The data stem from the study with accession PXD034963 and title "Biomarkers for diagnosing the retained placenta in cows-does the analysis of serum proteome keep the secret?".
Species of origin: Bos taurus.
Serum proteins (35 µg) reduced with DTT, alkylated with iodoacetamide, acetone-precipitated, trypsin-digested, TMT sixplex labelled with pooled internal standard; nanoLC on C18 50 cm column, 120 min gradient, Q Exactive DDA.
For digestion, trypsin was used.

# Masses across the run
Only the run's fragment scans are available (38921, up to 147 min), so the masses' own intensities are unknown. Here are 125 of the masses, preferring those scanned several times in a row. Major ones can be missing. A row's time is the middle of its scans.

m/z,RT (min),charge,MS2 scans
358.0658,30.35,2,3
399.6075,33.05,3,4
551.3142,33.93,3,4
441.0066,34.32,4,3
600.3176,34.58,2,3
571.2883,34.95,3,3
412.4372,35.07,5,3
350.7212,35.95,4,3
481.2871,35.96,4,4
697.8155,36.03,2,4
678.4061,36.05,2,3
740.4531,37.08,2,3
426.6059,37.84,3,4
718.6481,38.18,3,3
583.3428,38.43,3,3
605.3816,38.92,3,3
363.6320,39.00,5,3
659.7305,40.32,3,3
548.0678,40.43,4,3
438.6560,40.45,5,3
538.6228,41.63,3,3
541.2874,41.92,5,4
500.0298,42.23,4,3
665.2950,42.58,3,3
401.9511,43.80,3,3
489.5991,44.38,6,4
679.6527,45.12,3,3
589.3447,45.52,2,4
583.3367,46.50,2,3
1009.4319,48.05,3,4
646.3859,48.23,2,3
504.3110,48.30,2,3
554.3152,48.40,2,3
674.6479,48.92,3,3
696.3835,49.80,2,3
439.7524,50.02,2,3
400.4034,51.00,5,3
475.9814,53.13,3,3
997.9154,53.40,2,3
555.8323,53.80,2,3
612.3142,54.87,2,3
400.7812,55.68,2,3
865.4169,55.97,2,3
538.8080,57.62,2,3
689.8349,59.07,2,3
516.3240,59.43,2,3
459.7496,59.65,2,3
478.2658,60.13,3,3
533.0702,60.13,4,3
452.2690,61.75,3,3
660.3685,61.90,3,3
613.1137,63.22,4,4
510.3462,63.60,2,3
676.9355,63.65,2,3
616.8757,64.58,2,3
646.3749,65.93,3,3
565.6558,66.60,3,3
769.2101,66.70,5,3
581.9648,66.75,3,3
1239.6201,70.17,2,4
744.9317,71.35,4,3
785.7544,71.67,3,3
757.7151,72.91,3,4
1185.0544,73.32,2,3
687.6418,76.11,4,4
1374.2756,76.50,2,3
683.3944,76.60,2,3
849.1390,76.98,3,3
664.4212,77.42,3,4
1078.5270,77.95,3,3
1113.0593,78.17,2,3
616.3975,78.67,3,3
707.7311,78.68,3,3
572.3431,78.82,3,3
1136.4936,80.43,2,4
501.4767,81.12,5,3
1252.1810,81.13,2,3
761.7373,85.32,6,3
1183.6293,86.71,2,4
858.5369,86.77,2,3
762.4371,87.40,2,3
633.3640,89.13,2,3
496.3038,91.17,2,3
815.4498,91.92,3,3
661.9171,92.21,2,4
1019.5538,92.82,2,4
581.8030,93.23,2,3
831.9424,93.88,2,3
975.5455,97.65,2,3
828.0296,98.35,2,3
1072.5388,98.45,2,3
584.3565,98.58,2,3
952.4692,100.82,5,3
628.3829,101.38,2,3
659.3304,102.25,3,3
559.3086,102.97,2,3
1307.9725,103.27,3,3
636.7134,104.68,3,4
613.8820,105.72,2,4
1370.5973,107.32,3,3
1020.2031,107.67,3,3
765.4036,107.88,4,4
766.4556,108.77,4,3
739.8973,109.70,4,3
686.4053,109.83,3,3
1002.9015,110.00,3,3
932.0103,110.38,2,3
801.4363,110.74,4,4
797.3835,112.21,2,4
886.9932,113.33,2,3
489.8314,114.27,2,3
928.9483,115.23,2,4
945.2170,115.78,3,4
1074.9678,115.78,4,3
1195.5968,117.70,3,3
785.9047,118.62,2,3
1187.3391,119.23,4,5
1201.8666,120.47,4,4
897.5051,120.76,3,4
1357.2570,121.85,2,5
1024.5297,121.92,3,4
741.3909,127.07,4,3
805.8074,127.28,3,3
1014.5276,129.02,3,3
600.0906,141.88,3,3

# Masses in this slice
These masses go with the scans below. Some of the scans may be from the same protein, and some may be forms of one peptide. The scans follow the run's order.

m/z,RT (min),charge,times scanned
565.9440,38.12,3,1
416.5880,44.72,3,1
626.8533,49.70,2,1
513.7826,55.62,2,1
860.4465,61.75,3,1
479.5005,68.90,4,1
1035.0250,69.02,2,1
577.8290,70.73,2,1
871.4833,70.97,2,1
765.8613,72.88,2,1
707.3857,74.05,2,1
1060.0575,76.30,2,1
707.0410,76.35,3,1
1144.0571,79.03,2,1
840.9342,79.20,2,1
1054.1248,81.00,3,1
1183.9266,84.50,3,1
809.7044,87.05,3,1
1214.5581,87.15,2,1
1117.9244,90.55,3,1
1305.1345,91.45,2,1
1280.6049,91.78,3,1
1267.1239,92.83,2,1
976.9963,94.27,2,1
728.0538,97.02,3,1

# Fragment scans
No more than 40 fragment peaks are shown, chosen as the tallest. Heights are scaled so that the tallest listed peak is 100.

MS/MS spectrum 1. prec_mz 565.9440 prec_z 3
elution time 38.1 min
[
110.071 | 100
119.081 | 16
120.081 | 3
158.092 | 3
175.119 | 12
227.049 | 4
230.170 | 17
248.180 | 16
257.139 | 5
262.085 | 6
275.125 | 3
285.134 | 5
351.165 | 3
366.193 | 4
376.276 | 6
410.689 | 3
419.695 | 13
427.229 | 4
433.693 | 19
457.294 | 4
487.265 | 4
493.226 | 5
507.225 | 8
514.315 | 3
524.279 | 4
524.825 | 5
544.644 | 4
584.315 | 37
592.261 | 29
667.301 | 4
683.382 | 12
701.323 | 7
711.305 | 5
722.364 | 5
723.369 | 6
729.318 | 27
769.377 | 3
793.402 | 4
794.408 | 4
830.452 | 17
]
Possible sequences:
1. (tmt)-SC(cam)DHHFVPPSQR: very strong
Source protein: Complement factor H (CFH, Q28085)
Peak labels:
[
110.071 | 100 imm(H)
119.081 | 16 none
120.081 | 3 imm(F)
158.092 | 3 y1-NH3
175.119 | 12 y1
227.049 | 4 none
230.170 | 17 tag ion
248.180 | 16 none
257.139 | 5 internal HF-CO
262.085 | 6 none
275.125 | 3 internal HH
285.134 | 5 internal HF
351.165 | 3 none
366.193 | 4 none
376.276 | 6 none
410.689 | 3 none
419.695 | 13 none
427.229 | 4 none
433.693 | 19 b5++
457.294 | 4 none
487.265 | 4 y4
493.226 | 5 none
507.225 | 8 b6++
514.315 | 3 none
524.279 | 4 none
524.825 | 5 none
544.644 | 4 none
584.315 | 37 y5
592.261 | 29 b3
667.301 | 4 none
683.382 | 12 y6
701.323 | 7 a4
711.305 | 5 b4-H2O
722.364 | 5 none
723.369 | 6 none
729.318 | 27 b4
769.377 | 3 none
793.402 | 4 none
794.408 | 4 none
830.452 | 17 y7
]

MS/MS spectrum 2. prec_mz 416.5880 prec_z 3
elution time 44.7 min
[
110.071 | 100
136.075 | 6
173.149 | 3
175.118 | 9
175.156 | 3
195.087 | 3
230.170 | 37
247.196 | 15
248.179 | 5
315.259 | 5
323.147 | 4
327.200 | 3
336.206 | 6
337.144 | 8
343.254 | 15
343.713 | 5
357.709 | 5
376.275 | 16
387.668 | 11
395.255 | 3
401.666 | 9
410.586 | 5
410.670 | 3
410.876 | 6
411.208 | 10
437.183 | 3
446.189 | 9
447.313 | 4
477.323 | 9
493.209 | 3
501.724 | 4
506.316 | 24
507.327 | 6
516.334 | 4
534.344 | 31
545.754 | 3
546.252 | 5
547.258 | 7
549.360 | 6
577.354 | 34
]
Possible sequences:
1. (tmt)-LYAHGTK(tmt): very strong
Source protein: Complement factor H (CFH, Q28085)
Peak labels:
[
110.071 | 100 imm(H)
136.075 | 6 imm(Y)
173.149 | 3 none
175.118 | 9 none
175.156 | 3 none
195.087 | 3 internal HG
230.170 | 37 tag ion
247.196 | 15 none
248.179 | 5 none
315.259 | 5 a1
323.147 | 4 none
327.200 | 3 y4-H2O++
336.206 | 6 y4++
337.144 | 8 none
343.254 | 15 b1
343.713 | 5 none
357.709 | 5 b4++
376.275 | 16 y1
387.668 | 11 none
395.255 | 3 none
401.666 | 9 none
410.586 | 5 precursor-H2O+++
410.670 | 3 none
410.876 | 6 none
411.208 | 10 none
437.183 | 3 none
446.189 | 9 none
447.313 | 4 none
477.323 | 9 y2
493.209 | 3 none
501.724 | 4 none
506.316 | 24 b2
507.327 | 6 none
516.334 | 4 y3-H2O
534.344 | 31 y3
545.754 | 3 none
546.252 | 5 none
547.258 | 7 none
549.360 | 6 a3
577.354 | 34 b3
]

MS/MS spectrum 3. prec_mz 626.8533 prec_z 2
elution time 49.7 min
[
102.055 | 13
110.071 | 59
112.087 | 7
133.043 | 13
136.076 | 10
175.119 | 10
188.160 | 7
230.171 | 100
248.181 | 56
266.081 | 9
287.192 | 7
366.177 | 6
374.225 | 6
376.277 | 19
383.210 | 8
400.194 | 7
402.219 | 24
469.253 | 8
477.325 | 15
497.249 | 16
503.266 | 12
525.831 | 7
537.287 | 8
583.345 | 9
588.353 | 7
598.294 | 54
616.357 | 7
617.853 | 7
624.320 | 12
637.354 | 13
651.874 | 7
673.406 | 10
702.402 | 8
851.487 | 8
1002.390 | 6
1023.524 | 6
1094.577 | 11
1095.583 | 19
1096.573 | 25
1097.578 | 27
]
Possible sequences:
1. (tmt)-GDTIC(cam)TK(tmt): very strong
Source protein: Complement factor H (CFH, Q28085)
Peak labels:
[
102.055 | 13 none
110.071 | 59 none
112.087 | 7 none
133.043 | 13 imm(C(cam))
136.076 | 10 none
175.119 | 10 none
188.160 | 7 none
230.171 | 100 tag ion
248.181 | 56 none
266.081 | 9 none
287.192 | 7 b1
366.177 | 6 none
374.225 | 6 a2
376.277 | 19 y1
383.210 | 8 none
400.194 | 7 none
402.219 | 24 b2
469.253 | 8 none
477.325 | 15 y2
497.249 | 16 none
503.266 | 12 b3
525.831 | 7 none
537.287 | 8 none
583.345 | 9 none
588.353 | 7 a4
598.294 | 54 none
616.357 | 7 b4
617.853 | 7 precursor-H2O++
624.320 | 12 none
637.354 | 13 y3
651.874 | 7 none
673.406 | 10 none
702.402 | 8 none
851.487 | 8 y5
1002.390 | 6 none
1023.524 | 6 none
1094.577 | 11 none
1095.583 | 19 none
1096.573 | 25 none
1097.578 | 27 none
]

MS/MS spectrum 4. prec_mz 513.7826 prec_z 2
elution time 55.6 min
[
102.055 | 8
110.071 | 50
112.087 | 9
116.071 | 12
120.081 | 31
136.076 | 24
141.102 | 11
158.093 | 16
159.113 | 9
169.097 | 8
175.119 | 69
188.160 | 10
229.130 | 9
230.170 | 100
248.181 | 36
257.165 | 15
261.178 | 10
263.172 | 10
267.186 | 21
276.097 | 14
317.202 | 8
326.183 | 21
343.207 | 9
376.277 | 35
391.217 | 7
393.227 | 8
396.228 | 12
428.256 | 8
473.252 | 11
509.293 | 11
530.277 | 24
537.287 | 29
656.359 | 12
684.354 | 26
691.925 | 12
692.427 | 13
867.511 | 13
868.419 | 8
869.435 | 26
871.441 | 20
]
Possible sequences:
1. (tmt)-SGYFPAR: strong
Source protein: a variant or close relative of Complement factor H (CFH, Q28085)
Peak labels:
[
102.055 | 8 none
110.071 | 50 none
112.087 | 9 imm(R-NH3)
116.071 | 12 none
120.081 | 31 imm(F)
136.076 | 24 imm(Y)
141.102 | 11 none
158.093 | 16 y1-NH3
159.113 | 9 none
169.097 | 8 none
175.119 | 69 y1
188.160 | 10 none
229.130 | 9 y2-NH3
230.170 | 100 tag ion
248.181 | 36 none
257.165 | 15 none
261.178 | 10 none
263.172 | 10 none
267.186 | 21 none
276.097 | 14 none
317.202 | 8 b1
326.183 | 21 y3-NH3
343.207 | 9 y3
376.277 | 35 none
391.217 | 7 none
393.227 | 8 none
396.228 | 12 none
428.256 | 8 none
473.252 | 11 y4-NH3
509.293 | 11 a3
530.277 | 24 none
537.287 | 29 b3
656.359 | 12 a4
684.354 | 26 b4
691.925 | 12 none
692.427 | 13 none
867.511 | 13 none
868.419 | 8 none
869.435 | 26 none
871.441 | 20 none
]

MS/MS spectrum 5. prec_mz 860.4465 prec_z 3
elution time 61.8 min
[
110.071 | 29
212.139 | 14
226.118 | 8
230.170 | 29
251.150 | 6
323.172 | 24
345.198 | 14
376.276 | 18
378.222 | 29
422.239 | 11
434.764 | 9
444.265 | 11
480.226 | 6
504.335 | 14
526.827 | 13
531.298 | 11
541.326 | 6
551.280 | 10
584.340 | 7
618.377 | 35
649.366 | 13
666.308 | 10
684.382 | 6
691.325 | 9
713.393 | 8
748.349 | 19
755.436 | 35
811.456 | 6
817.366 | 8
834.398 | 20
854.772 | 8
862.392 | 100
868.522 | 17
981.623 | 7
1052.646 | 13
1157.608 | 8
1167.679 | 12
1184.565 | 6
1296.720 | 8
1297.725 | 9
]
Possible sequences:
1. (tmt)-DVSC(cam)GNPPQVEN(deam)AIIHNQK(tmt): very strong
Source protein: Complement factor H (CFH, Q28085)
Peak labels:
[
110.071 | 29 imm(H)
212.139 | 14 none
226.118 | 8 internal PQ
230.170 | 29 tag ion
251.150 | 6 internal IH
323.172 | 24 internal PPQ
345.198 | 14 b1
376.276 | 18 y1
378.222 | 29 y4++
422.239 | 11 internal PPQV
434.764 | 9 y5++
444.265 | 11 b2
480.226 | 6 none
504.335 | 14 y2
526.827 | 13 y7++
531.298 | 11 b3
541.326 | 6 none
551.280 | 10 internal PPQVE
584.340 | 7 y8++
618.377 | 35 y3
649.366 | 13 none
666.308 | 10 internal PPQVEN(deam)
684.382 | 6 none
691.325 | 9 b4
713.393 | 8 none
748.349 | 19 b5
755.436 | 35 y4
811.456 | 6 none
817.366 | 8 none
834.398 | 20 a6
854.772 | 8 precursor-NH3+++
862.392 | 100 b6
868.522 | 17 y5
981.623 | 7 none
1052.646 | 13 y7
1157.608 | 8 none
1167.679 | 12 y8
1184.565 | 6 b9
1296.720 | 8 y9
1297.725 | 9 y9 M+1
]

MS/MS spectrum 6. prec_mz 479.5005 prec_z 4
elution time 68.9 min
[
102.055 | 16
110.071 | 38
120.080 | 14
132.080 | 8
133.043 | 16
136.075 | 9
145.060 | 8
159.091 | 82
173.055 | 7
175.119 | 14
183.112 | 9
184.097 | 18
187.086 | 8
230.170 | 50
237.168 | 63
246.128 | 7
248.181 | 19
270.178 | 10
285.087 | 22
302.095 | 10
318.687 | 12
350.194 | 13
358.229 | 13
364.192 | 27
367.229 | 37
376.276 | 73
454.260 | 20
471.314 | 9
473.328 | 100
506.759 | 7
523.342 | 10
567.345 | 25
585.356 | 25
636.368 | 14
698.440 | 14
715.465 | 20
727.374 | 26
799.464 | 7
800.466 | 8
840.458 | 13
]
Possible sequences:
1. (tmt)-HSIC(cam)IN(deam)GEWDPK(tmt): strong
Source protein: Complement factor H (CFH, Q28085)
Peak labels:
[
102.055 | 16 imm(E)
110.071 | 38 imm(H)
120.080 | 14 none
132.080 | 8 none
133.043 | 16 imm(C(cam))
136.075 | 9 none
145.060 | 8 internal N(deam)G-CO
159.091 | 82 imm(W)
173.055 | 7 internal N(deam)G
175.119 | 14 none
183.112 | 9 none
184.097 | 18 none
187.086 | 8 none
230.170 | 50 tag ion
237.168 | 63 y2++
246.128 | 7 none
248.181 | 19 none
270.178 | 10 none
285.087 | 22 none
302.095 | 10 internal N(deam)GE
318.687 | 12 none
350.194 | 13 none
358.229 | 13 none
364.192 | 27 b4++
367.229 | 37 b1
376.276 | 73 y1
454.260 | 20 b2
471.314 | 9 none
473.328 | 100 y2
506.759 | 7 b7++
523.342 | 10 none
567.345 | 25 b3
585.356 | 25 none
636.368 | 14 none
698.440 | 14 none
715.465 | 20 none
727.374 | 26 b4
799.464 | 7 none
800.466 | 8 none
840.458 | 13 b5
]

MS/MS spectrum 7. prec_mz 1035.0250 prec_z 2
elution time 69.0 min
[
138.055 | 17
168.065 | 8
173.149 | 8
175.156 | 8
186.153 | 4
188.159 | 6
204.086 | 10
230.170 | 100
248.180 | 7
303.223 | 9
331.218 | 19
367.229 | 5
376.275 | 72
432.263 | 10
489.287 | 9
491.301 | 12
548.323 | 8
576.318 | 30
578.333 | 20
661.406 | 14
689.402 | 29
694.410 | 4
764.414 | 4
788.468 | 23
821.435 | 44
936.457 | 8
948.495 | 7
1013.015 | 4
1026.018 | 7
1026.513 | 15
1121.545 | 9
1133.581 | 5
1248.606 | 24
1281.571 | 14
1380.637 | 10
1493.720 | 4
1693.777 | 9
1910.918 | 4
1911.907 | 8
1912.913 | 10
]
Possible sequences:
1. (tmt)-TTGSIVC(cam)GQDGWSDK(tmt): very strong
Source protein: Complement factor H (CFH, Q28085)
Peak labels:
[
138.055 | 17 none
168.065 | 8 none
173.149 | 8 none
175.156 | 8 none
186.153 | 4 none
188.159 | 6 none
204.086 | 10 none
230.170 | 100 tag ion
248.180 | 7 none
303.223 | 9 a1
331.218 | 19 b1
367.229 | 5 none
376.275 | 72 y1
432.263 | 10 b2
489.287 | 9 b3
491.301 | 12 y2
548.323 | 8 a4
576.318 | 30 b4
578.333 | 20 y3
661.406 | 14 a5
689.402 | 29 b5
694.410 | 4 none
764.414 | 4 y4
788.468 | 23 b6
821.435 | 44 y5
936.457 | 8 y6
948.495 | 7 b7
1013.015 | 4 none
1026.018 | 7 precursor-H2O++
1026.513 | 15 precursor-NH3++
1121.545 | 9 y8
1133.581 | 5 b9
1248.606 | 24 b10
1281.571 | 14 y9
1380.637 | 10 y10
1493.720 | 4 y11
1693.777 | 9 b14
1910.918 | 4 none
1911.907 | 8 none
1912.913 | 10 none
]

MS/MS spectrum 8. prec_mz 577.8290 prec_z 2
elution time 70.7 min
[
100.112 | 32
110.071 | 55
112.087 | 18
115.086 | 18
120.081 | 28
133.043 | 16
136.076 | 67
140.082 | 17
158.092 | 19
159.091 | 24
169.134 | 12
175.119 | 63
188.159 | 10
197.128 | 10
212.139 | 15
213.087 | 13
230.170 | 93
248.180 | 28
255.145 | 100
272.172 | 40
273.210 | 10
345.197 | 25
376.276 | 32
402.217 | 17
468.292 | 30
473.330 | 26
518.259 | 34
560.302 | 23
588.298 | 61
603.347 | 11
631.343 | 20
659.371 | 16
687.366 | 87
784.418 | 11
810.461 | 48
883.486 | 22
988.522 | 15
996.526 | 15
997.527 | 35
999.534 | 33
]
Possible sequences:
1. (tmt)-DGWVPVPR: very strong
Source protein: Complement factor H (CFH, Q28085)
Peak labels:
[
100.112 | 32 none
110.071 | 55 none
112.087 | 18 imm(R-NH3)
115.086 | 18 none
120.081 | 28 none
133.043 | 16 none
136.076 | 67 none
140.082 | 17 none
158.092 | 19 y1-NH3
159.091 | 24 imm(W)
169.134 | 12 internal VP-CO
175.119 | 63 y1
188.159 | 10 none
197.128 | 10 internal VP
212.139 | 15 none
213.087 | 13 none
230.170 | 93 tag ion
248.180 | 28 none
255.145 | 100 y2-NH3
272.172 | 40 y2
273.210 | 10 none
345.197 | 25 b1
376.276 | 32 none
402.217 | 17 b2
468.292 | 30 y4
473.330 | 26 none
518.259 | 34 none
560.302 | 23 a3
588.298 | 61 b3
603.347 | 11 none
631.343 | 20 none
659.371 | 16 a4
687.366 | 87 b4
784.418 | 11 b5
810.461 | 48 y7
883.486 | 22 b6
988.522 | 15 none
996.526 | 15 none
997.527 | 35 none
999.534 | 33 none
]

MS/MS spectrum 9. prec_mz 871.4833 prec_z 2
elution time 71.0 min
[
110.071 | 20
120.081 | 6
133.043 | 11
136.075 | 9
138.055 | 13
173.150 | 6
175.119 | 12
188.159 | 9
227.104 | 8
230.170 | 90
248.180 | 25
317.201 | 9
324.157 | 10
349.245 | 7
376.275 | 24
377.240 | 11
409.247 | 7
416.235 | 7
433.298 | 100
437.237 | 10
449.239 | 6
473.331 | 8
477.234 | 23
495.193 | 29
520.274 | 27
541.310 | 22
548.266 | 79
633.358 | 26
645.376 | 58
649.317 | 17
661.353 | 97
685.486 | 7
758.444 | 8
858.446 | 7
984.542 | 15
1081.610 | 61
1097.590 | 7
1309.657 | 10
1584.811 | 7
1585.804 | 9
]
Possible sequences:
1. (tmt)-SC(cam)ALPPELPN(deam)GK(tmt): very strong
Source protein: Complement factor H (CFH, Q28085)
Peak labels:
[
110.071 | 20 none
120.081 | 6 none
133.043 | 11 imm(C(cam))
136.075 | 9 none
138.055 | 13 none
173.150 | 6 none
175.119 | 12 none
188.159 | 9 none
227.104 | 8 internal PE
230.170 | 90 tag ion
248.180 | 25 none
317.201 | 9 b1
324.157 | 10 internal PPE
349.245 | 7 none
376.275 | 24 y1
377.240 | 11 none
409.247 | 7 none
416.235 | 7 none
433.298 | 100 y2
437.237 | 10 internal LPPE
449.239 | 6 a2
473.331 | 8 none
477.234 | 23 b2
495.193 | 29 none
520.274 | 27 a3
541.310 | 22 y8++
548.266 | 79 b3
633.358 | 26 y10++
645.376 | 58 y4
649.317 | 17 internal PPELPN(deam)
661.353 | 97 b4
685.486 | 7 none
758.444 | 8 none
858.446 | 7 none
984.542 | 15 y7
1081.610 | 61 y8
1097.590 | 7 b8
1309.657 | 10 b10
1584.811 | 7 none
1585.804 | 9 none
]

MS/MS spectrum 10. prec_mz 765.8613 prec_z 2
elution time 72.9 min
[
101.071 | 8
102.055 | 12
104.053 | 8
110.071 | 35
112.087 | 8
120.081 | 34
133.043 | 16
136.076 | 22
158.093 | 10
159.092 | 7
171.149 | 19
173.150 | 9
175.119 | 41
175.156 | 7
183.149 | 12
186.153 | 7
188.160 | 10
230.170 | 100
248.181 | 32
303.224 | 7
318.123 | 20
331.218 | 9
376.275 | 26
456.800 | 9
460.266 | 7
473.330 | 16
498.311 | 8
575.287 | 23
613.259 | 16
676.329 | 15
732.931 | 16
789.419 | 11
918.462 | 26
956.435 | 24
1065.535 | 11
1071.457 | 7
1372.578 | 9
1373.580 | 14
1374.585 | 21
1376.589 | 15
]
Possible sequences:
1. (tmt)-TEDTIEFMC(cam)R: very strong
Source protein: a variant or close relative of Complement factor H (CFH, Q28085)
Peak labels:
[
101.071 | 8 none
102.055 | 12 imm(E)
104.053 | 8 imm(M)
110.071 | 35 none
112.087 | 8 imm(R-NH3)
120.081 | 34 imm(F)
133.043 | 16 imm(C(cam))
136.076 | 22 none
158.093 | 10 y1-NH3
159.092 | 7 none
171.149 | 19 none
173.150 | 9 none
175.119 | 41 y1
175.156 | 7 none
183.149 | 12 none
186.153 | 7 none
188.160 | 10 none
230.170 | 100 tag ion
248.181 | 32 none
303.224 | 7 a1
318.123 | 20 y2-NH3
331.218 | 9 b1
376.275 | 26 none
456.800 | 9 none
460.266 | 7 b2
473.330 | 16 none
498.311 | 8 none
575.287 | 23 b3
613.259 | 16 y4
676.329 | 15 b4
732.931 | 16 none
789.419 | 11 b5
918.462 | 26 b6
956.435 | 24 y7
1065.535 | 11 b7
1071.457 | 7 y8
1372.578 | 9 none
1373.580 | 14 none
1374.585 | 21 none
1376.589 | 15 none
]

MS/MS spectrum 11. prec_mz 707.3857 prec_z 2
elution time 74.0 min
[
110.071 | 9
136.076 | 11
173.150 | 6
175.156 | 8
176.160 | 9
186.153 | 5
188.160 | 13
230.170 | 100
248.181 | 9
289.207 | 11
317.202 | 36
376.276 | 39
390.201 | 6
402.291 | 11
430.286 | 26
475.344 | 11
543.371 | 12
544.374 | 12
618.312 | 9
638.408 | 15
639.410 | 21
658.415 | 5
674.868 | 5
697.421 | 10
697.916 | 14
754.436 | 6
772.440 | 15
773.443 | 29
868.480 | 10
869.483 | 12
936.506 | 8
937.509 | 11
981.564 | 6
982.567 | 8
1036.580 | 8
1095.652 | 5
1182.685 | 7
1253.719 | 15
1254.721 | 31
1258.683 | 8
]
Possible sequences:
1. (tmt)-C(cam)VEIFC(cam)K(tmt): strong
Source protein: Complement factor H (CFH, Q28085)
Peak labels:
[
110.071 | 9 none
136.076 | 11 none
173.150 | 6 none
175.156 | 8 none
176.160 | 9 none
186.153 | 5 none
188.160 | 13 none
230.170 | 100 tag ion
248.181 | 9 none
289.207 | 11 none
317.202 | 36 none
376.276 | 39 y1
390.201 | 6 b1
402.291 | 11 none
430.286 | 26 none
475.344 | 11 none
543.371 | 12 none
544.374 | 12 none
618.312 | 9 b3
638.408 | 15 none
639.410 | 21 none
658.415 | 5 none
674.868 | 5 none
697.421 | 10 none
697.916 | 14 none
754.436 | 6 none
772.440 | 15 none
773.443 | 29 none
868.480 | 10 none
869.483 | 12 none
936.506 | 8 none
937.509 | 11 none
981.564 | 6 none
982.567 | 8 none
1036.580 | 8 none
1095.652 | 5 none
1182.685 | 7 none
1253.719 | 15 none
1254.721 | 31 none
1258.683 | 8 none
]

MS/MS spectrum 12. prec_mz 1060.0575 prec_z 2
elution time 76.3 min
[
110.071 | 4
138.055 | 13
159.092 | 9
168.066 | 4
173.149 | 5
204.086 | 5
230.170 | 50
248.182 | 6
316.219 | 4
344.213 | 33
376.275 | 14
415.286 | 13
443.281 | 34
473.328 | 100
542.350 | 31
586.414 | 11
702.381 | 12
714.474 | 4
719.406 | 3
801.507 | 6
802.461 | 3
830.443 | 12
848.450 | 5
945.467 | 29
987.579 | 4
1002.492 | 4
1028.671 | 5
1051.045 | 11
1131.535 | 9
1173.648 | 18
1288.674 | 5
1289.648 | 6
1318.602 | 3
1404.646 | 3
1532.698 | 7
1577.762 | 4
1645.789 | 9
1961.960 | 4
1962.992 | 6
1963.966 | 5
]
Possible sequences:
1. (tmt)-NVVC(cam)QN(deam)GEWSQLPK(tmt) isolated at M+1: strong
Source protein: a variant or close relative of Complement factor H (CFH, Q28085)
Peak labels:
[
110.071 | 4 none
138.055 | 13 none
159.092 | 9 imm(W)
168.066 | 4 none
173.149 | 5 none
204.086 | 5 none
230.170 | 50 tag ion
248.182 | 6 none
316.219 | 4 a1
344.213 | 33 b1
376.275 | 14 y1
415.286 | 13 a2
443.281 | 34 b2
473.328 | 100 y2
542.350 | 31 b3
586.414 | 11 y3
702.381 | 12 b4
714.474 | 4 y4
719.406 | 3 none
801.507 | 6 y5
802.461 | 3 none
830.443 | 12 b5
848.450 | 5 none
945.467 | 29 b6
987.579 | 4 y6
1002.492 | 4 b7
1028.671 | 5 none
1051.045 | 11 precursor-NH3++
1131.535 | 9 b8
1173.648 | 18 y8
1288.674 | 5 y9
1289.648 | 6 none
1318.602 | 3 none
1404.646 | 3 b10
1532.698 | 7 b11
1577.762 | 4 none
1645.789 | 9 b12
1961.960 | 4 none
1962.992 | 6 none
1963.966 | 5 none
]

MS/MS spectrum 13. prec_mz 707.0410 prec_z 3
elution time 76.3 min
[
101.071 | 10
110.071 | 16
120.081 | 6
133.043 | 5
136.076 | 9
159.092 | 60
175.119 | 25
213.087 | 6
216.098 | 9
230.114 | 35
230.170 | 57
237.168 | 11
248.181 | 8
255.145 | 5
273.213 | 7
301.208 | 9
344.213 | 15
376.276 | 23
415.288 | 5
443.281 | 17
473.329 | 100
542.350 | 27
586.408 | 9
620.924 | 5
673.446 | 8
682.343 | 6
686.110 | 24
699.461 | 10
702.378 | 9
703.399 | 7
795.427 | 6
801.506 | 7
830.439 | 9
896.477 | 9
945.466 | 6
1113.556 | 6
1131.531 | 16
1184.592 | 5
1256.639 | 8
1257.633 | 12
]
Possible sequences:
1. (tmt)-NVVC(cam)QN(deam)GEWSQLPK(tmt) isolated at M+1: strong
Source protein: a variant or close relative of Complement factor H (CFH, Q28085)
Peak labels:
[
101.071 | 10 imm(Q)
110.071 | 16 none
120.081 | 6 none
133.043 | 5 imm(C(cam))
136.076 | 9 none
159.092 | 60 imm(W)
175.119 | 25 none
213.087 | 6 none
216.098 | 9 internal SQ
230.114 | 35 none
230.170 | 57 tag ion
237.168 | 11 y2++
248.181 | 8 none
255.145 | 5 none
273.213 | 7 none
301.208 | 9 none
344.213 | 15 b1
376.276 | 23 y1
415.288 | 5 a2
443.281 | 17 b2
473.329 | 100 y2
542.350 | 27 b3
586.408 | 9 y3
620.924 | 5 none
673.446 | 8 none
682.343 | 6 none
686.110 | 24 none
699.461 | 10 none
702.378 | 9 b4
703.399 | 7 none
795.427 | 6 none
801.506 | 7 y5
830.439 | 9 b5
896.477 | 9 none
945.466 | 6 b6
1113.556 | 6 none
1131.531 | 16 b8
1184.592 | 5 none
1256.639 | 8 none
1257.633 | 12 none
]

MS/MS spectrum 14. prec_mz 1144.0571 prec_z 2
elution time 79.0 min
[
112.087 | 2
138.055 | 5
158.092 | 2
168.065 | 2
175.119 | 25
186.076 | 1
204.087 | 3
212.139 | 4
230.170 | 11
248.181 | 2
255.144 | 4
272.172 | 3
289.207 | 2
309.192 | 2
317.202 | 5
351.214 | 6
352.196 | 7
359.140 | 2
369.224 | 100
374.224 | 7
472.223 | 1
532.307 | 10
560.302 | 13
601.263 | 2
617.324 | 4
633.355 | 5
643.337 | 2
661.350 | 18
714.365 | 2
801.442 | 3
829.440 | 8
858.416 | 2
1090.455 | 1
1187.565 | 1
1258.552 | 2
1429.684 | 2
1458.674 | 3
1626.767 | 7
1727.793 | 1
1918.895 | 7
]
Possible sequences:
1. (tmt)-SGWTPAPTC(cam)IEITC(cam)DPPR: very strong
Source protein: Complement factor H (CFH, Q28085)
Peak labels:
[
112.087 | 2 imm(R-NH3)
138.055 | 5 none
158.092 | 2 y1-NH3
168.065 | 2 none
175.119 | 25 y1
186.076 | 1 none
204.087 | 3 none
212.139 | 4 none
230.170 | 11 tag ion
248.181 | 2 none
255.144 | 4 y2-NH3
272.172 | 3 y2
289.207 | 2 a1
309.192 | 2 none
317.202 | 5 b1
351.214 | 6 y3-H2O
352.196 | 7 y3-NH3
359.140 | 2 internal PTC(cam)
369.224 | 100 y3
374.224 | 7 b2
472.223 | 1 internal PTC(cam)I
532.307 | 10 a3
560.302 | 13 b3
601.263 | 2 internal PTC(cam)IE
617.324 | 4 none
633.355 | 5 a4
643.337 | 2 b4-H2O
661.350 | 18 b4
714.365 | 2 none
801.442 | 3 a6
829.440 | 8 b6
858.416 | 2 y7
1090.455 | 1 none
1187.565 | 1 b9
1258.552 | 2 none
1429.684 | 2 none
1458.674 | 3 y12
1626.767 | 7 y14
1727.793 | 1 y15
1918.895 | 7 b15
]

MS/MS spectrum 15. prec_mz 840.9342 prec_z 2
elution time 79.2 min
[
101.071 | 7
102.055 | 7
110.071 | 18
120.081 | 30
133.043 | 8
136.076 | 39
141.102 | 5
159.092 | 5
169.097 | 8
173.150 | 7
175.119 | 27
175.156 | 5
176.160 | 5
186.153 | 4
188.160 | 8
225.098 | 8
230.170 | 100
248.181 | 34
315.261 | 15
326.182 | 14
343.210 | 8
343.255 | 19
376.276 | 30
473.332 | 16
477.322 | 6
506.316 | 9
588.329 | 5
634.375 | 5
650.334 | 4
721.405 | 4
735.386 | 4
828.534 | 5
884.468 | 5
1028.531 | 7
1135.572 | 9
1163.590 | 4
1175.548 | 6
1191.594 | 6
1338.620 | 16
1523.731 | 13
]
Compared with scan 4, this peptide measures about 654.30 Da heavier. Recurring here: that scan's y1 and y3. Moved by the same mass: scan 4's b3 to 1191.594 (b8 here).
Possible sequences:
1. (tmt)-LYQSYSGYFPAR: very strong
Source protein: a variant or close relative of Complement factor H (CFH, Q28085)
Peak labels:
[
101.071 | 7 imm(Q)
102.055 | 7 none
110.071 | 18 none
120.081 | 30 imm(F)
133.043 | 8 none
136.076 | 39 imm(Y)
141.102 | 5 none
159.092 | 5 none
169.097 | 8 none
173.150 | 7 none
175.119 | 27 y1
175.156 | 5 none
176.160 | 5 none
186.153 | 4 none
188.160 | 8 none
225.098 | 8 none
230.170 | 100 tag ion
248.181 | 34 none
315.261 | 15 a1
326.182 | 14 y3-NH3
343.210 | 8 y3
343.255 | 19 b1
376.276 | 30 none
473.332 | 16 none
477.322 | 6 none
506.316 | 9 b2
588.329 | 5 none
634.375 | 5 b3
650.334 | 4 none
721.405 | 4 b4
735.386 | 4 none
828.534 | 5 none
884.468 | 5 b5
1028.531 | 7 b7
1135.572 | 9 none
1163.590 | 4 a8
1175.548 | 6 y10
1191.594 | 6 b8
1338.620 | 16 y11
1523.731 | 13 none
]

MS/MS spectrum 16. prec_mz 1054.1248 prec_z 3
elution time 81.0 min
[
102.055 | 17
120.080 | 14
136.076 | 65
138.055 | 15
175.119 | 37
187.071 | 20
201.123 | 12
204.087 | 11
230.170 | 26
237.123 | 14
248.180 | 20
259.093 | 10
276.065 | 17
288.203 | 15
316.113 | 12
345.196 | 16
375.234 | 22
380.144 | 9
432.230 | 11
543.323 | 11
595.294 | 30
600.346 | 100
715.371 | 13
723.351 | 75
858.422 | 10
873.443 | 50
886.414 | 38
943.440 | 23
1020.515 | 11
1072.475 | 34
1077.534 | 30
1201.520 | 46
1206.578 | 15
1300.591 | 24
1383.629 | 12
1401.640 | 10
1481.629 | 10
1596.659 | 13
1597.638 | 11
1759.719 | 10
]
Possible sequences:
1. (tmt)-DSYQYGEEVTYDC(cam)DEGFGTDGPASIR: very strong
Source protein: a variant or close relative of Complement factor H (CFH, Q28085)
Peak labels:
[
102.055 | 17 imm(E)
120.080 | 14 imm(F)
136.076 | 65 imm(Y)
138.055 | 15 none
175.119 | 37 y1
187.071 | 20 internal GE
201.123 | 12 internal VT
204.087 | 11 none
230.170 | 26 tag ion
237.123 | 14 none
248.180 | 20 none
259.093 | 10 internal EE
276.065 | 17 internal DC(cam)
288.203 | 15 y2
316.113 | 12 internal GEE
345.196 | 16 b1
375.234 | 22 y3
380.144 | 9 internal TYD
432.230 | 11 b2
543.323 | 11 y5
595.294 | 30 b3
600.346 | 100 y6
715.371 | 13 y7
723.351 | 75 b4
858.422 | 10 a5
873.443 | 50 y9
886.414 | 38 b5
943.440 | 23 b6
1020.515 | 11 y10
1072.475 | 34 b7
1077.534 | 30 y11
1201.520 | 46 b8
1206.578 | 15 y12
1300.591 | 24 b9
1383.629 | 12 b10-H2O
1401.640 | 10 b10
1481.629 | 10 y14
1596.659 | 13 y15
1597.638 | 11 none
1759.719 | 10 y16
]

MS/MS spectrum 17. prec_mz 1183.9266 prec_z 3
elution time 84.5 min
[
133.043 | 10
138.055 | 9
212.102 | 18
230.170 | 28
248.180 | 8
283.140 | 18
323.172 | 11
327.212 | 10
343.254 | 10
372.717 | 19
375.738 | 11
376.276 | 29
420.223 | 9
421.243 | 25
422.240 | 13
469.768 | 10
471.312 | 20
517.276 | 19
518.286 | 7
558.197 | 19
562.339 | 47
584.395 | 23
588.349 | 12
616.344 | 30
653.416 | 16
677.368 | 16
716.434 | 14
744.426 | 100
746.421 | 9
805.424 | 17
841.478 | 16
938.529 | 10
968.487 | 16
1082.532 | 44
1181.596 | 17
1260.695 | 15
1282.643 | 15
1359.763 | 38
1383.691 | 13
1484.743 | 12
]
Possible sequences:
1. (tmt)-IQLC(cam)PPPPQVPNAC(cam)DM(ox)TTTVNYQDGEK(tmt) isolated at M+2: moderate
2. (tmt)-IQLC(cam)PPPPQVP(ox)NAC(cam)DMTTTVNYQDGEK(tmt) isolated at M+2: very weak
Source protein: Complement factor H (CFH, Q28085)
Peak labels (first sequence):
[
133.043 | 10 imm(C(cam))
138.055 | 9 none
212.102 | 18 internal PN
230.170 | 28 tag ion
248.180 | 8 none
283.140 | 18 internal PNA
323.172 | 11 internal PPQ
327.212 | 10 none
343.254 | 10 b1
372.717 | 19 none
375.738 | 11 none
376.276 | 29 y1
420.223 | 9 internal PPPQ
421.243 | 25 none
422.240 | 13 internal PPQV
469.768 | 10 none
471.312 | 20 b2
517.276 | 19 internal PPPPQ
518.286 | 7 none
558.197 | 19 internal PNAC(cam)D
562.339 | 47 y3
584.395 | 23 b3
588.349 | 12 none
616.344 | 30 internal PPPPQV
653.416 | 16 none
677.368 | 16 y4
716.434 | 14 a4
744.426 | 100 b4
746.421 | 9 none
805.424 | 17 y5
841.478 | 16 b5
938.529 | 10 b6
968.487 | 16 y6
1082.532 | 44 y7
1181.596 | 17 y8
1260.695 | 15 b9
1282.643 | 15 y9
1359.763 | 38 b10
1383.691 | 13 y10
1484.743 | 12 y11
]

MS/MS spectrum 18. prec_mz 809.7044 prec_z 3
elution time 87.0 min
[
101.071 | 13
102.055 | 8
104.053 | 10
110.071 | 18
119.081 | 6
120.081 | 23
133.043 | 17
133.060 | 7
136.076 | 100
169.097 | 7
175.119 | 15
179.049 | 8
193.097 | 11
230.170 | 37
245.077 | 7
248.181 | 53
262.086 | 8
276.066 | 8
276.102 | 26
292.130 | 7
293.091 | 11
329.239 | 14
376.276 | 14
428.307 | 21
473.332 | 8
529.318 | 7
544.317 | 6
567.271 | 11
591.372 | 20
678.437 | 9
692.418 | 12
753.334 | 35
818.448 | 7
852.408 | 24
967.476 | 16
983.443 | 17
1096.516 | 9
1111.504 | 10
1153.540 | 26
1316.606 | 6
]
Possible sequences:
1. (tmt)-VVYTC(cam)DEGYQMVGEMNFR: very strong
Source protein: Complement factor H (CFH, Q28085)
Peak labels:
[
101.071 | 13 imm(Q)
102.055 | 8 imm(E)
104.053 | 10 imm(M)
110.071 | 18 none
119.081 | 6 none
120.081 | 23 imm(F)
133.043 | 17 imm(C(cam))
133.060 | 7 none
136.076 | 100 imm(Y)
169.097 | 7 none
175.119 | 15 y1
179.049 | 8 none
193.097 | 11 none
230.170 | 37 tag ion
245.077 | 7 internal DE
248.181 | 53 none
262.086 | 8 internal TC(cam)
276.066 | 8 internal C(cam)D
276.102 | 26 none
292.130 | 7 internal YQ
293.091 | 11 none
329.239 | 14 b1
376.276 | 14 none
428.307 | 21 b2
473.332 | 8 none
529.318 | 7 none
544.317 | 6 none
567.271 | 11 y4
591.372 | 20 b3
678.437 | 9 none
692.418 | 12 b4
753.334 | 35 y6
818.448 | 7 none
852.408 | 24 y7
967.476 | 16 b6
983.443 | 17 y8
1096.516 | 9 b7
1111.504 | 10 y9
1153.540 | 26 b8
1316.606 | 6 b9
]

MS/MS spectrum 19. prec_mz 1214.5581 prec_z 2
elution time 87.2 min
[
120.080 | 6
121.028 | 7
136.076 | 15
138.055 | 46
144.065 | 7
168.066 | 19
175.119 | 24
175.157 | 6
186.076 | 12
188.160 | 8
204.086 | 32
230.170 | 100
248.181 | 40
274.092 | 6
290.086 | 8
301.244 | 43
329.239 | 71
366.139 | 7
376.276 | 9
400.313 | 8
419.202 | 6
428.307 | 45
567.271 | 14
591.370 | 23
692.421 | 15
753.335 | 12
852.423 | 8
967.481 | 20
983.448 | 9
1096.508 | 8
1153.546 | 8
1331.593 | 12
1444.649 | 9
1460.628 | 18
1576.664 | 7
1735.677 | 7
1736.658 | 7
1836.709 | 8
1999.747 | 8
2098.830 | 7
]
Possible sequences:
1. (tmt)-VVYTC(cam)DEGYQMVGEMNFR isolated at M+1: very strong
Source protein: Complement factor H (CFH, Q28085)
Peak labels:
[
120.080 | 6 imm(F)
121.028 | 7 none
136.076 | 15 imm(Y)
138.055 | 46 none
144.065 | 7 none
168.066 | 19 none
175.119 | 24 y1
175.157 | 6 none
186.076 | 12 none
188.160 | 8 none
204.086 | 32 none
230.170 | 100 tag ion
248.181 | 40 none
274.092 | 6 none
290.086 | 8 none
301.244 | 43 a1
329.239 | 71 b1
366.139 | 7 none
376.276 | 9 none
400.313 | 8 a2
419.202 | 6 y3-NH3
428.307 | 45 b2
567.271 | 14 y4
591.370 | 23 b3
692.421 | 15 b4
753.335 | 12 y6
852.423 | 8 none
967.481 | 20 b6
983.448 | 9 y8
1096.508 | 8 b7
1153.546 | 8 b8
1331.593 | 12 y11
1444.649 | 9 b10
1460.628 | 18 y12
1576.664 | 7 none
1735.677 | 7 y14
1736.658 | 7 none
1836.709 | 8 y15
1999.747 | 8 none
2098.830 | 7 y17
]

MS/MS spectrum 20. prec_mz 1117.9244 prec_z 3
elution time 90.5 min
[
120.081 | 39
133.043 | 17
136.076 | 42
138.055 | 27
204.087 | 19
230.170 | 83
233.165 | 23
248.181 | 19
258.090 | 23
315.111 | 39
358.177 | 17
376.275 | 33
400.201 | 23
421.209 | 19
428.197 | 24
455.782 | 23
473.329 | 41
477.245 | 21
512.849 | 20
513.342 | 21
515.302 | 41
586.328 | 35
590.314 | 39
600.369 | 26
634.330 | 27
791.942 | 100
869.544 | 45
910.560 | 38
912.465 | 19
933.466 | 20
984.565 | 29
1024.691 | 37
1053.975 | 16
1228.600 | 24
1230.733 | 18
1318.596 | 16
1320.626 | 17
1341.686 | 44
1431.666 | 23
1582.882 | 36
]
Possible sequences:
1. (tmt)-WSSPPQC(cam)VGLPC(cam)GLPPYIQN(deam)GVISHK(tmt) isolated at M+1: strong
Source protein: a variant or close relative of Complement factor H (CFH, Q28085)
Peak labels:
[
120.081 | 39 none
133.043 | 17 imm(C(cam))
136.076 | 42 imm(Y)
138.055 | 27 none
204.087 | 19 none
230.170 | 83 tag ion
233.165 | 23 none
248.181 | 19 none
258.090 | 23 none
315.111 | 39 internal PC(cam)G
358.177 | 17 internal PPY
376.275 | 33 y1
400.201 | 23 none
421.209 | 19 none
428.197 | 24 internal GLPC(cam)
455.782 | 23 none
473.329 | 41 none
477.245 | 21 none
512.849 | 20 none
513.342 | 21 y2
515.302 | 41 none
586.328 | 35 none
590.314 | 39 b3
600.369 | 26 y3
634.330 | 27 none
791.942 | 100 y12++
869.544 | 45 y6
910.560 | 38 none
912.465 | 19 b6
933.466 | 20 none
984.565 | 29 y7
1024.691 | 37 none
1053.975 | 16 none
1228.600 | 24 b9
1230.733 | 18 none
1318.596 | 16 none
1320.626 | 17 none
1341.686 | 44 b10
1431.666 | 23 none
1582.882 | 36 y12
]

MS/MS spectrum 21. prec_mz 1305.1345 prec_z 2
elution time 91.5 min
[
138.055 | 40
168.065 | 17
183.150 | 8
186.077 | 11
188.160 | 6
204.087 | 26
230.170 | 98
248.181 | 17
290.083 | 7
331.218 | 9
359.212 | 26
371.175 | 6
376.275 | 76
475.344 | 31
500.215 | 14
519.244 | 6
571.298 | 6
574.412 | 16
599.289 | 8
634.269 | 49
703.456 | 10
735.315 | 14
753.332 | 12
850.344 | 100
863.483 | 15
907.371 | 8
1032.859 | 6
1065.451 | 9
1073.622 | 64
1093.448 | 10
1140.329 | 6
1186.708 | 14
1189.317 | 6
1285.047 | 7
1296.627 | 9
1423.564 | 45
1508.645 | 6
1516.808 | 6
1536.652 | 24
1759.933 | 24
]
Possible sequences:
1. (tmt)-EC(cam)DTN(deam)GWTNDIPIC(cam)EVVK(tmt): very strong
Source protein: Complement factor H (CFH, Q28085)
Peak labels:
[
138.055 | 40 none
168.065 | 17 none
183.150 | 8 none
186.077 | 11 none
188.160 | 6 none
204.087 | 26 none
230.170 | 98 tag ion
248.181 | 17 none
290.083 | 7 internal C(cam)E
331.218 | 9 a1
359.212 | 26 b1
371.175 | 6 internal PIC(cam)
376.275 | 76 y1
475.344 | 31 y2
500.215 | 14 internal PIC(cam)E
519.244 | 6 b2
571.298 | 6 none
574.412 | 16 y3
599.289 | 8 internal PIC(cam)EV
634.269 | 49 b3
703.456 | 10 y4
735.315 | 14 b4
753.332 | 12 none
850.344 | 100 b5
863.483 | 15 y5
907.371 | 8 b6
1032.859 | 6 none
1065.451 | 9 a7
1073.622 | 64 y7
1093.448 | 10 b7
1140.329 | 6 none
1186.708 | 14 y8
1189.317 | 6 none
1285.047 | 7 none
1296.627 | 9 precursor-NH3++
1423.564 | 45 b10
1508.645 | 6 a11
1516.808 | 6 none
1536.652 | 24 b11
1759.933 | 24 y13
]

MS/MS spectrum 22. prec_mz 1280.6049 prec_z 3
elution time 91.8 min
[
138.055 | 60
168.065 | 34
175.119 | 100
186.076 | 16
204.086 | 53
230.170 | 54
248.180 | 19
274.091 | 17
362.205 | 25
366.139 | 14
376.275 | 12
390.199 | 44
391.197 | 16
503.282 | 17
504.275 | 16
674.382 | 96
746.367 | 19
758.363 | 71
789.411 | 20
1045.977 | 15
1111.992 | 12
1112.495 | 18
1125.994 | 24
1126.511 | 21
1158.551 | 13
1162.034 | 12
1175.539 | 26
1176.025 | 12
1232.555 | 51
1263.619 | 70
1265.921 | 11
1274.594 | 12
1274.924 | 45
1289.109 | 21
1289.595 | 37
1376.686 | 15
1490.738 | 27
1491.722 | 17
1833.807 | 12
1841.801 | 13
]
Possible sequences:
1. (tmt)-C(cam)LGGEWSRPQDC(cam)ISTNC(cam)VNLPTFEDAVLTDR: strong
Source protein: Complement factor H (CFH, Q28085)
Peak labels:
[
138.055 | 60 none
168.065 | 34 none
175.119 | 100 y1
186.076 | 16 none
204.086 | 53 none
230.170 | 54 tag ion
248.180 | 19 none
274.091 | 17 none
362.205 | 25 a1
366.139 | 14 none
376.275 | 12 none
390.199 | 44 b1
391.197 | 16 y3
503.282 | 17 b2
504.275 | 16 y4
674.382 | 96 y6
746.367 | 19 b5
758.363 | 71 b11++
789.411 | 20 y7
1045.977 | 15 b16++
1111.992 | 12 none
1112.495 | 18 none
1125.994 | 24 b17++
1126.511 | 21 none
1158.551 | 13 b8-NH3
1162.034 | 12 none
1175.539 | 26 b18++
1176.025 | 12 none
1232.555 | 51 b19++
1263.619 | 70 y11
1265.921 | 11 none
1274.594 | 12 precursor-H2O+++
1274.924 | 45 precursor-NH3+++
1289.109 | 21 b20++
1289.595 | 37 none
1376.686 | 15 y12
1490.738 | 27 y13
1491.722 | 17 none
1833.807 | 12 none
1841.801 | 13 none
]

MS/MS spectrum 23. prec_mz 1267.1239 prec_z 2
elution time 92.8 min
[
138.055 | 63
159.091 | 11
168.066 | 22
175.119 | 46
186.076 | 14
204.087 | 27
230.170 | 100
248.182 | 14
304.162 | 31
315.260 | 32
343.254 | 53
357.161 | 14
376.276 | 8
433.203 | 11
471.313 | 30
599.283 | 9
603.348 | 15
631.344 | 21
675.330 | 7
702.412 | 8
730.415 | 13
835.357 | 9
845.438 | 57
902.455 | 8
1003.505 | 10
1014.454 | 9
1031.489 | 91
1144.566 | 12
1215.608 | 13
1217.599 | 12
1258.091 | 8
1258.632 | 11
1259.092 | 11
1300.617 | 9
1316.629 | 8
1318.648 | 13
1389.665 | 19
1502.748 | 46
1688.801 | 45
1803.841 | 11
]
Possible sequences:
1. (tmt)-IQC(cam)VDGEWTALPVC(cam)IEEER: strong
Source protein: Complement factor H (CFH, Q28085)
Peak labels:
[
138.055 | 63 none
159.091 | 11 imm(W)
168.066 | 22 none
175.119 | 46 y1
186.076 | 14 none
204.087 | 27 none
230.170 | 100 tag ion
248.182 | 14 none
304.162 | 31 y2
315.260 | 32 a1
343.254 | 53 b1
357.161 | 14 internal PVC(cam)
376.276 | 8 none
433.203 | 11 y3
471.313 | 30 b2
599.283 | 9 internal PVC(cam)IE
603.348 | 15 a3
631.344 | 21 b3
675.330 | 7 y5
702.412 | 8 a4
730.415 | 13 b4
835.357 | 9 y6
845.438 | 57 b5
902.455 | 8 b6
1003.505 | 10 none
1014.454 | 9 y8-NH3
1031.489 | 91 none
1144.566 | 12 y9
1215.608 | 13 y10
1217.599 | 12 none
1258.091 | 8 none
1258.632 | 11 none
1259.092 | 11 none
1300.617 | 9 b9-H2O
1316.629 | 8 none
1318.648 | 13 none
1389.665 | 19 b10
1502.748 | 46 b11
1688.801 | 45 y14
1803.841 | 11 none
]

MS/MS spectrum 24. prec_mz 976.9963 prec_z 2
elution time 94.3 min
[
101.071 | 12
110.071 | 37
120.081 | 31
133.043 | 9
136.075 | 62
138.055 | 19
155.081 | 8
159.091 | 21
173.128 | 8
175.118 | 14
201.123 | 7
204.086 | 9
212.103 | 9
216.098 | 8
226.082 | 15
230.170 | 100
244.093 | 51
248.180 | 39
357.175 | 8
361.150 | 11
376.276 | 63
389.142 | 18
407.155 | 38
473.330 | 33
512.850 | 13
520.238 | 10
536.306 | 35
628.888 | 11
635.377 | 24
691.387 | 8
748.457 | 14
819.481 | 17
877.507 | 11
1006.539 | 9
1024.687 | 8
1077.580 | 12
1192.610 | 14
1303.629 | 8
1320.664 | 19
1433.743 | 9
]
Possible sequences:
1. ENYLIQDAEEIVC(cam)K(tmt): very strong
Source protein: Complement factor H (CFH, Q28085)
Peak labels:
[
101.071 | 12 imm(Q)
110.071 | 37 none
120.081 | 31 none
133.043 | 9 imm(C(cam))
136.075 | 62 imm(Y)
138.055 | 19 none
155.081 | 8 none
159.091 | 21 none
173.128 | 8 none
175.118 | 14 none
201.123 | 7 none
204.086 | 9 none
212.103 | 9 none
216.098 | 8 a2
226.082 | 15 b2-H2O
230.170 | 100 tag ion
244.093 | 51 b2
248.180 | 39 none
357.175 | 8 internal IQD
361.150 | 11 none
376.276 | 63 y1
389.142 | 18 b3-H2O
407.155 | 38 b3
473.330 | 33 none
512.850 | 13 none
520.238 | 10 b4
536.306 | 35 y2
628.888 | 11 none
635.377 | 24 y3
691.387 | 8 none
748.457 | 14 y4
819.481 | 17 none
877.507 | 11 y5
1006.539 | 9 y6
1024.687 | 8 none
1077.580 | 12 y7
1192.610 | 14 y8
1303.629 | 8 y9-NH3
1320.664 | 19 y9
1433.743 | 9 y10
]

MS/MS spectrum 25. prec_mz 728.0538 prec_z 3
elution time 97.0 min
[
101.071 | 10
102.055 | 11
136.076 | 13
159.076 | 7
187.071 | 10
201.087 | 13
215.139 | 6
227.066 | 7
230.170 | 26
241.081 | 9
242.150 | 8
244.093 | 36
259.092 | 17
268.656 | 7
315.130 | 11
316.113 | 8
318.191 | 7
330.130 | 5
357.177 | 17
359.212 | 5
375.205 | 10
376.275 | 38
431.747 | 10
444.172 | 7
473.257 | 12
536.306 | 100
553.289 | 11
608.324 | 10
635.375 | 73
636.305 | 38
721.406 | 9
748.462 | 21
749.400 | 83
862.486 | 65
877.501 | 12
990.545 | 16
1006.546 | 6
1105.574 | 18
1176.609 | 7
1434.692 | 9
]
Against scan 24, the neutral mass is about 229.16 Da heavier. Recurring here: that scan's y1, y2, y3, y4, y5 and y6. Moved by the same mass: that scan's b2 to 473.257, b4 to 749.400.
Possible sequences:
1. (tmt)-ENYLIQDAEEIVC(cam)K(tmt): very strong
Source protein: Complement factor H (CFH, Q28085)
Peak labels:
[
101.071 | 10 imm(Q)
102.055 | 11 imm(E)
136.076 | 13 imm(Y)
159.076 | 7 internal DA-CO
187.071 | 10 internal DA
201.087 | 13 internal AE
215.139 | 6 none
227.066 | 7 none
230.170 | 26 tag ion
241.081 | 9 internal EE-H2O
242.150 | 8 internal IQ
244.093 | 36 internal QD
259.092 | 17 internal EE
268.656 | 7 y2++
315.130 | 11 internal QDA
316.113 | 8 internal DAE
318.191 | 7 y3++
330.130 | 5 internal AEE
357.177 | 17 internal IQD
359.212 | 5 b1
375.205 | 10 none
376.275 | 38 y1
431.747 | 10 none
444.172 | 7 internal QDAE
473.257 | 12 b2
536.306 | 100 y2
553.289 | 11 none
608.324 | 10 a3
635.375 | 73 y3
636.305 | 38 none
721.406 | 9 a4
748.462 | 21 y4
749.400 | 83 b4
862.486 | 65 b5
877.501 | 12 y5
990.545 | 16 b6
1006.546 | 6 y6
1105.574 | 18 b7
1176.609 | 7 b8
1434.692 | 9 b10
]

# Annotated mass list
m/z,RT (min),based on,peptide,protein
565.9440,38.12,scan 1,(tmt)-SC(cam)DHHFVPPSQR,CFH
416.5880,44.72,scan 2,(tmt)-LYAHGTK(tmt),CFH
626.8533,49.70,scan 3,(tmt)-GDTIC(cam)TK(tmt),CFH
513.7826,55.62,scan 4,(tmt)-SGYFPAR,a variant or close relative of CFH
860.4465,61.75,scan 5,(tmt)-DVSC(cam)GNPPQVEN(deam)AIIHNQK(tmt),CFH
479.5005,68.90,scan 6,(tmt)-HSIC(cam)IN(deam)GEWDPK(tmt),CFH
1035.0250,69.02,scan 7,(tmt)-TTGSIVC(cam)GQDGWSDK(tmt),CFH
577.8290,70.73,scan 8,(tmt)-DGWVPVPR,CFH
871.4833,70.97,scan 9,(tmt)-SC(cam)ALPPELPN(deam)GK(tmt),CFH
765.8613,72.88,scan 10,(tmt)-TEDTIEFMC(cam)R,a variant or close relative of CFH
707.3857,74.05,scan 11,(tmt)-C(cam)VEIFC(cam)K(tmt),CFH
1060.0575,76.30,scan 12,(tmt)-NVVC(cam)QN(deam)GEWSQLPK(tmt) isolated at M+1,a variant or close relative of CFH
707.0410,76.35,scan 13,(tmt)-NVVC(cam)QN(deam)GEWSQLPK(tmt) isolated at M+1,a variant or close relative of CFH
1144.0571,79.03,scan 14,(tmt)-SGWTPAPTC(cam)IEITC(cam)DPPR,CFH
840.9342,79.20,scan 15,(tmt)-LYQSYSGYFPAR,a variant or close relative of CFH
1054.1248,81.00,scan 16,(tmt)-DSYQYGEEVTYDC(cam)DEGFGTDGPASIR,a variant or close relative of CFH
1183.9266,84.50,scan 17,(tmt)-IQLC(cam)PPPPQVPNAC(cam)DM(ox)TTTVNYQDGEK(tmt) isolated at M+2 (site uncertain),CFH
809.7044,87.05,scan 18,(tmt)-VVYTC(cam)DEGYQMVGEMNFR,CFH
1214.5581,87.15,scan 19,(tmt)-VVYTC(cam)DEGYQMVGEMNFR isolated at M+1,CFH
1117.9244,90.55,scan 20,(tmt)-WSSPPQC(cam)VGLPC(cam)GLPPYIQN(deam)GVISHK(tmt) isolated at M+1,a variant or close relative of CFH
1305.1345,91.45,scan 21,(tmt)-EC(cam)DTN(deam)GWTNDIPIC(cam)EVVK(tmt),CFH
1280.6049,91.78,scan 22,(tmt)-C(cam)LGGEWSRPQDC(cam)ISTNC(cam)VNLPTFEDAVLTDR,CFH
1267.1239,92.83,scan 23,(tmt)-IQC(cam)VDGEWTALPVC(cam)IEEER,CFH
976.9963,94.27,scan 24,ENYLIQDAEEIVC(cam)K(tmt),CFH
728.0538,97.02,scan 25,(tmt)-ENYLIQDAEEIVC(cam)K(tmt),CFH

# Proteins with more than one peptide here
- Scans 1, 2, 3, 4, 5, 6, 7, 8, 9, 10, 11, 12, 13, 14, 15, 16, 17, 18, 19, 20, 21, 22, 23, 24 and 25: 22 peptides of Complement factor H (CFH, Q28085) or of its close relatives.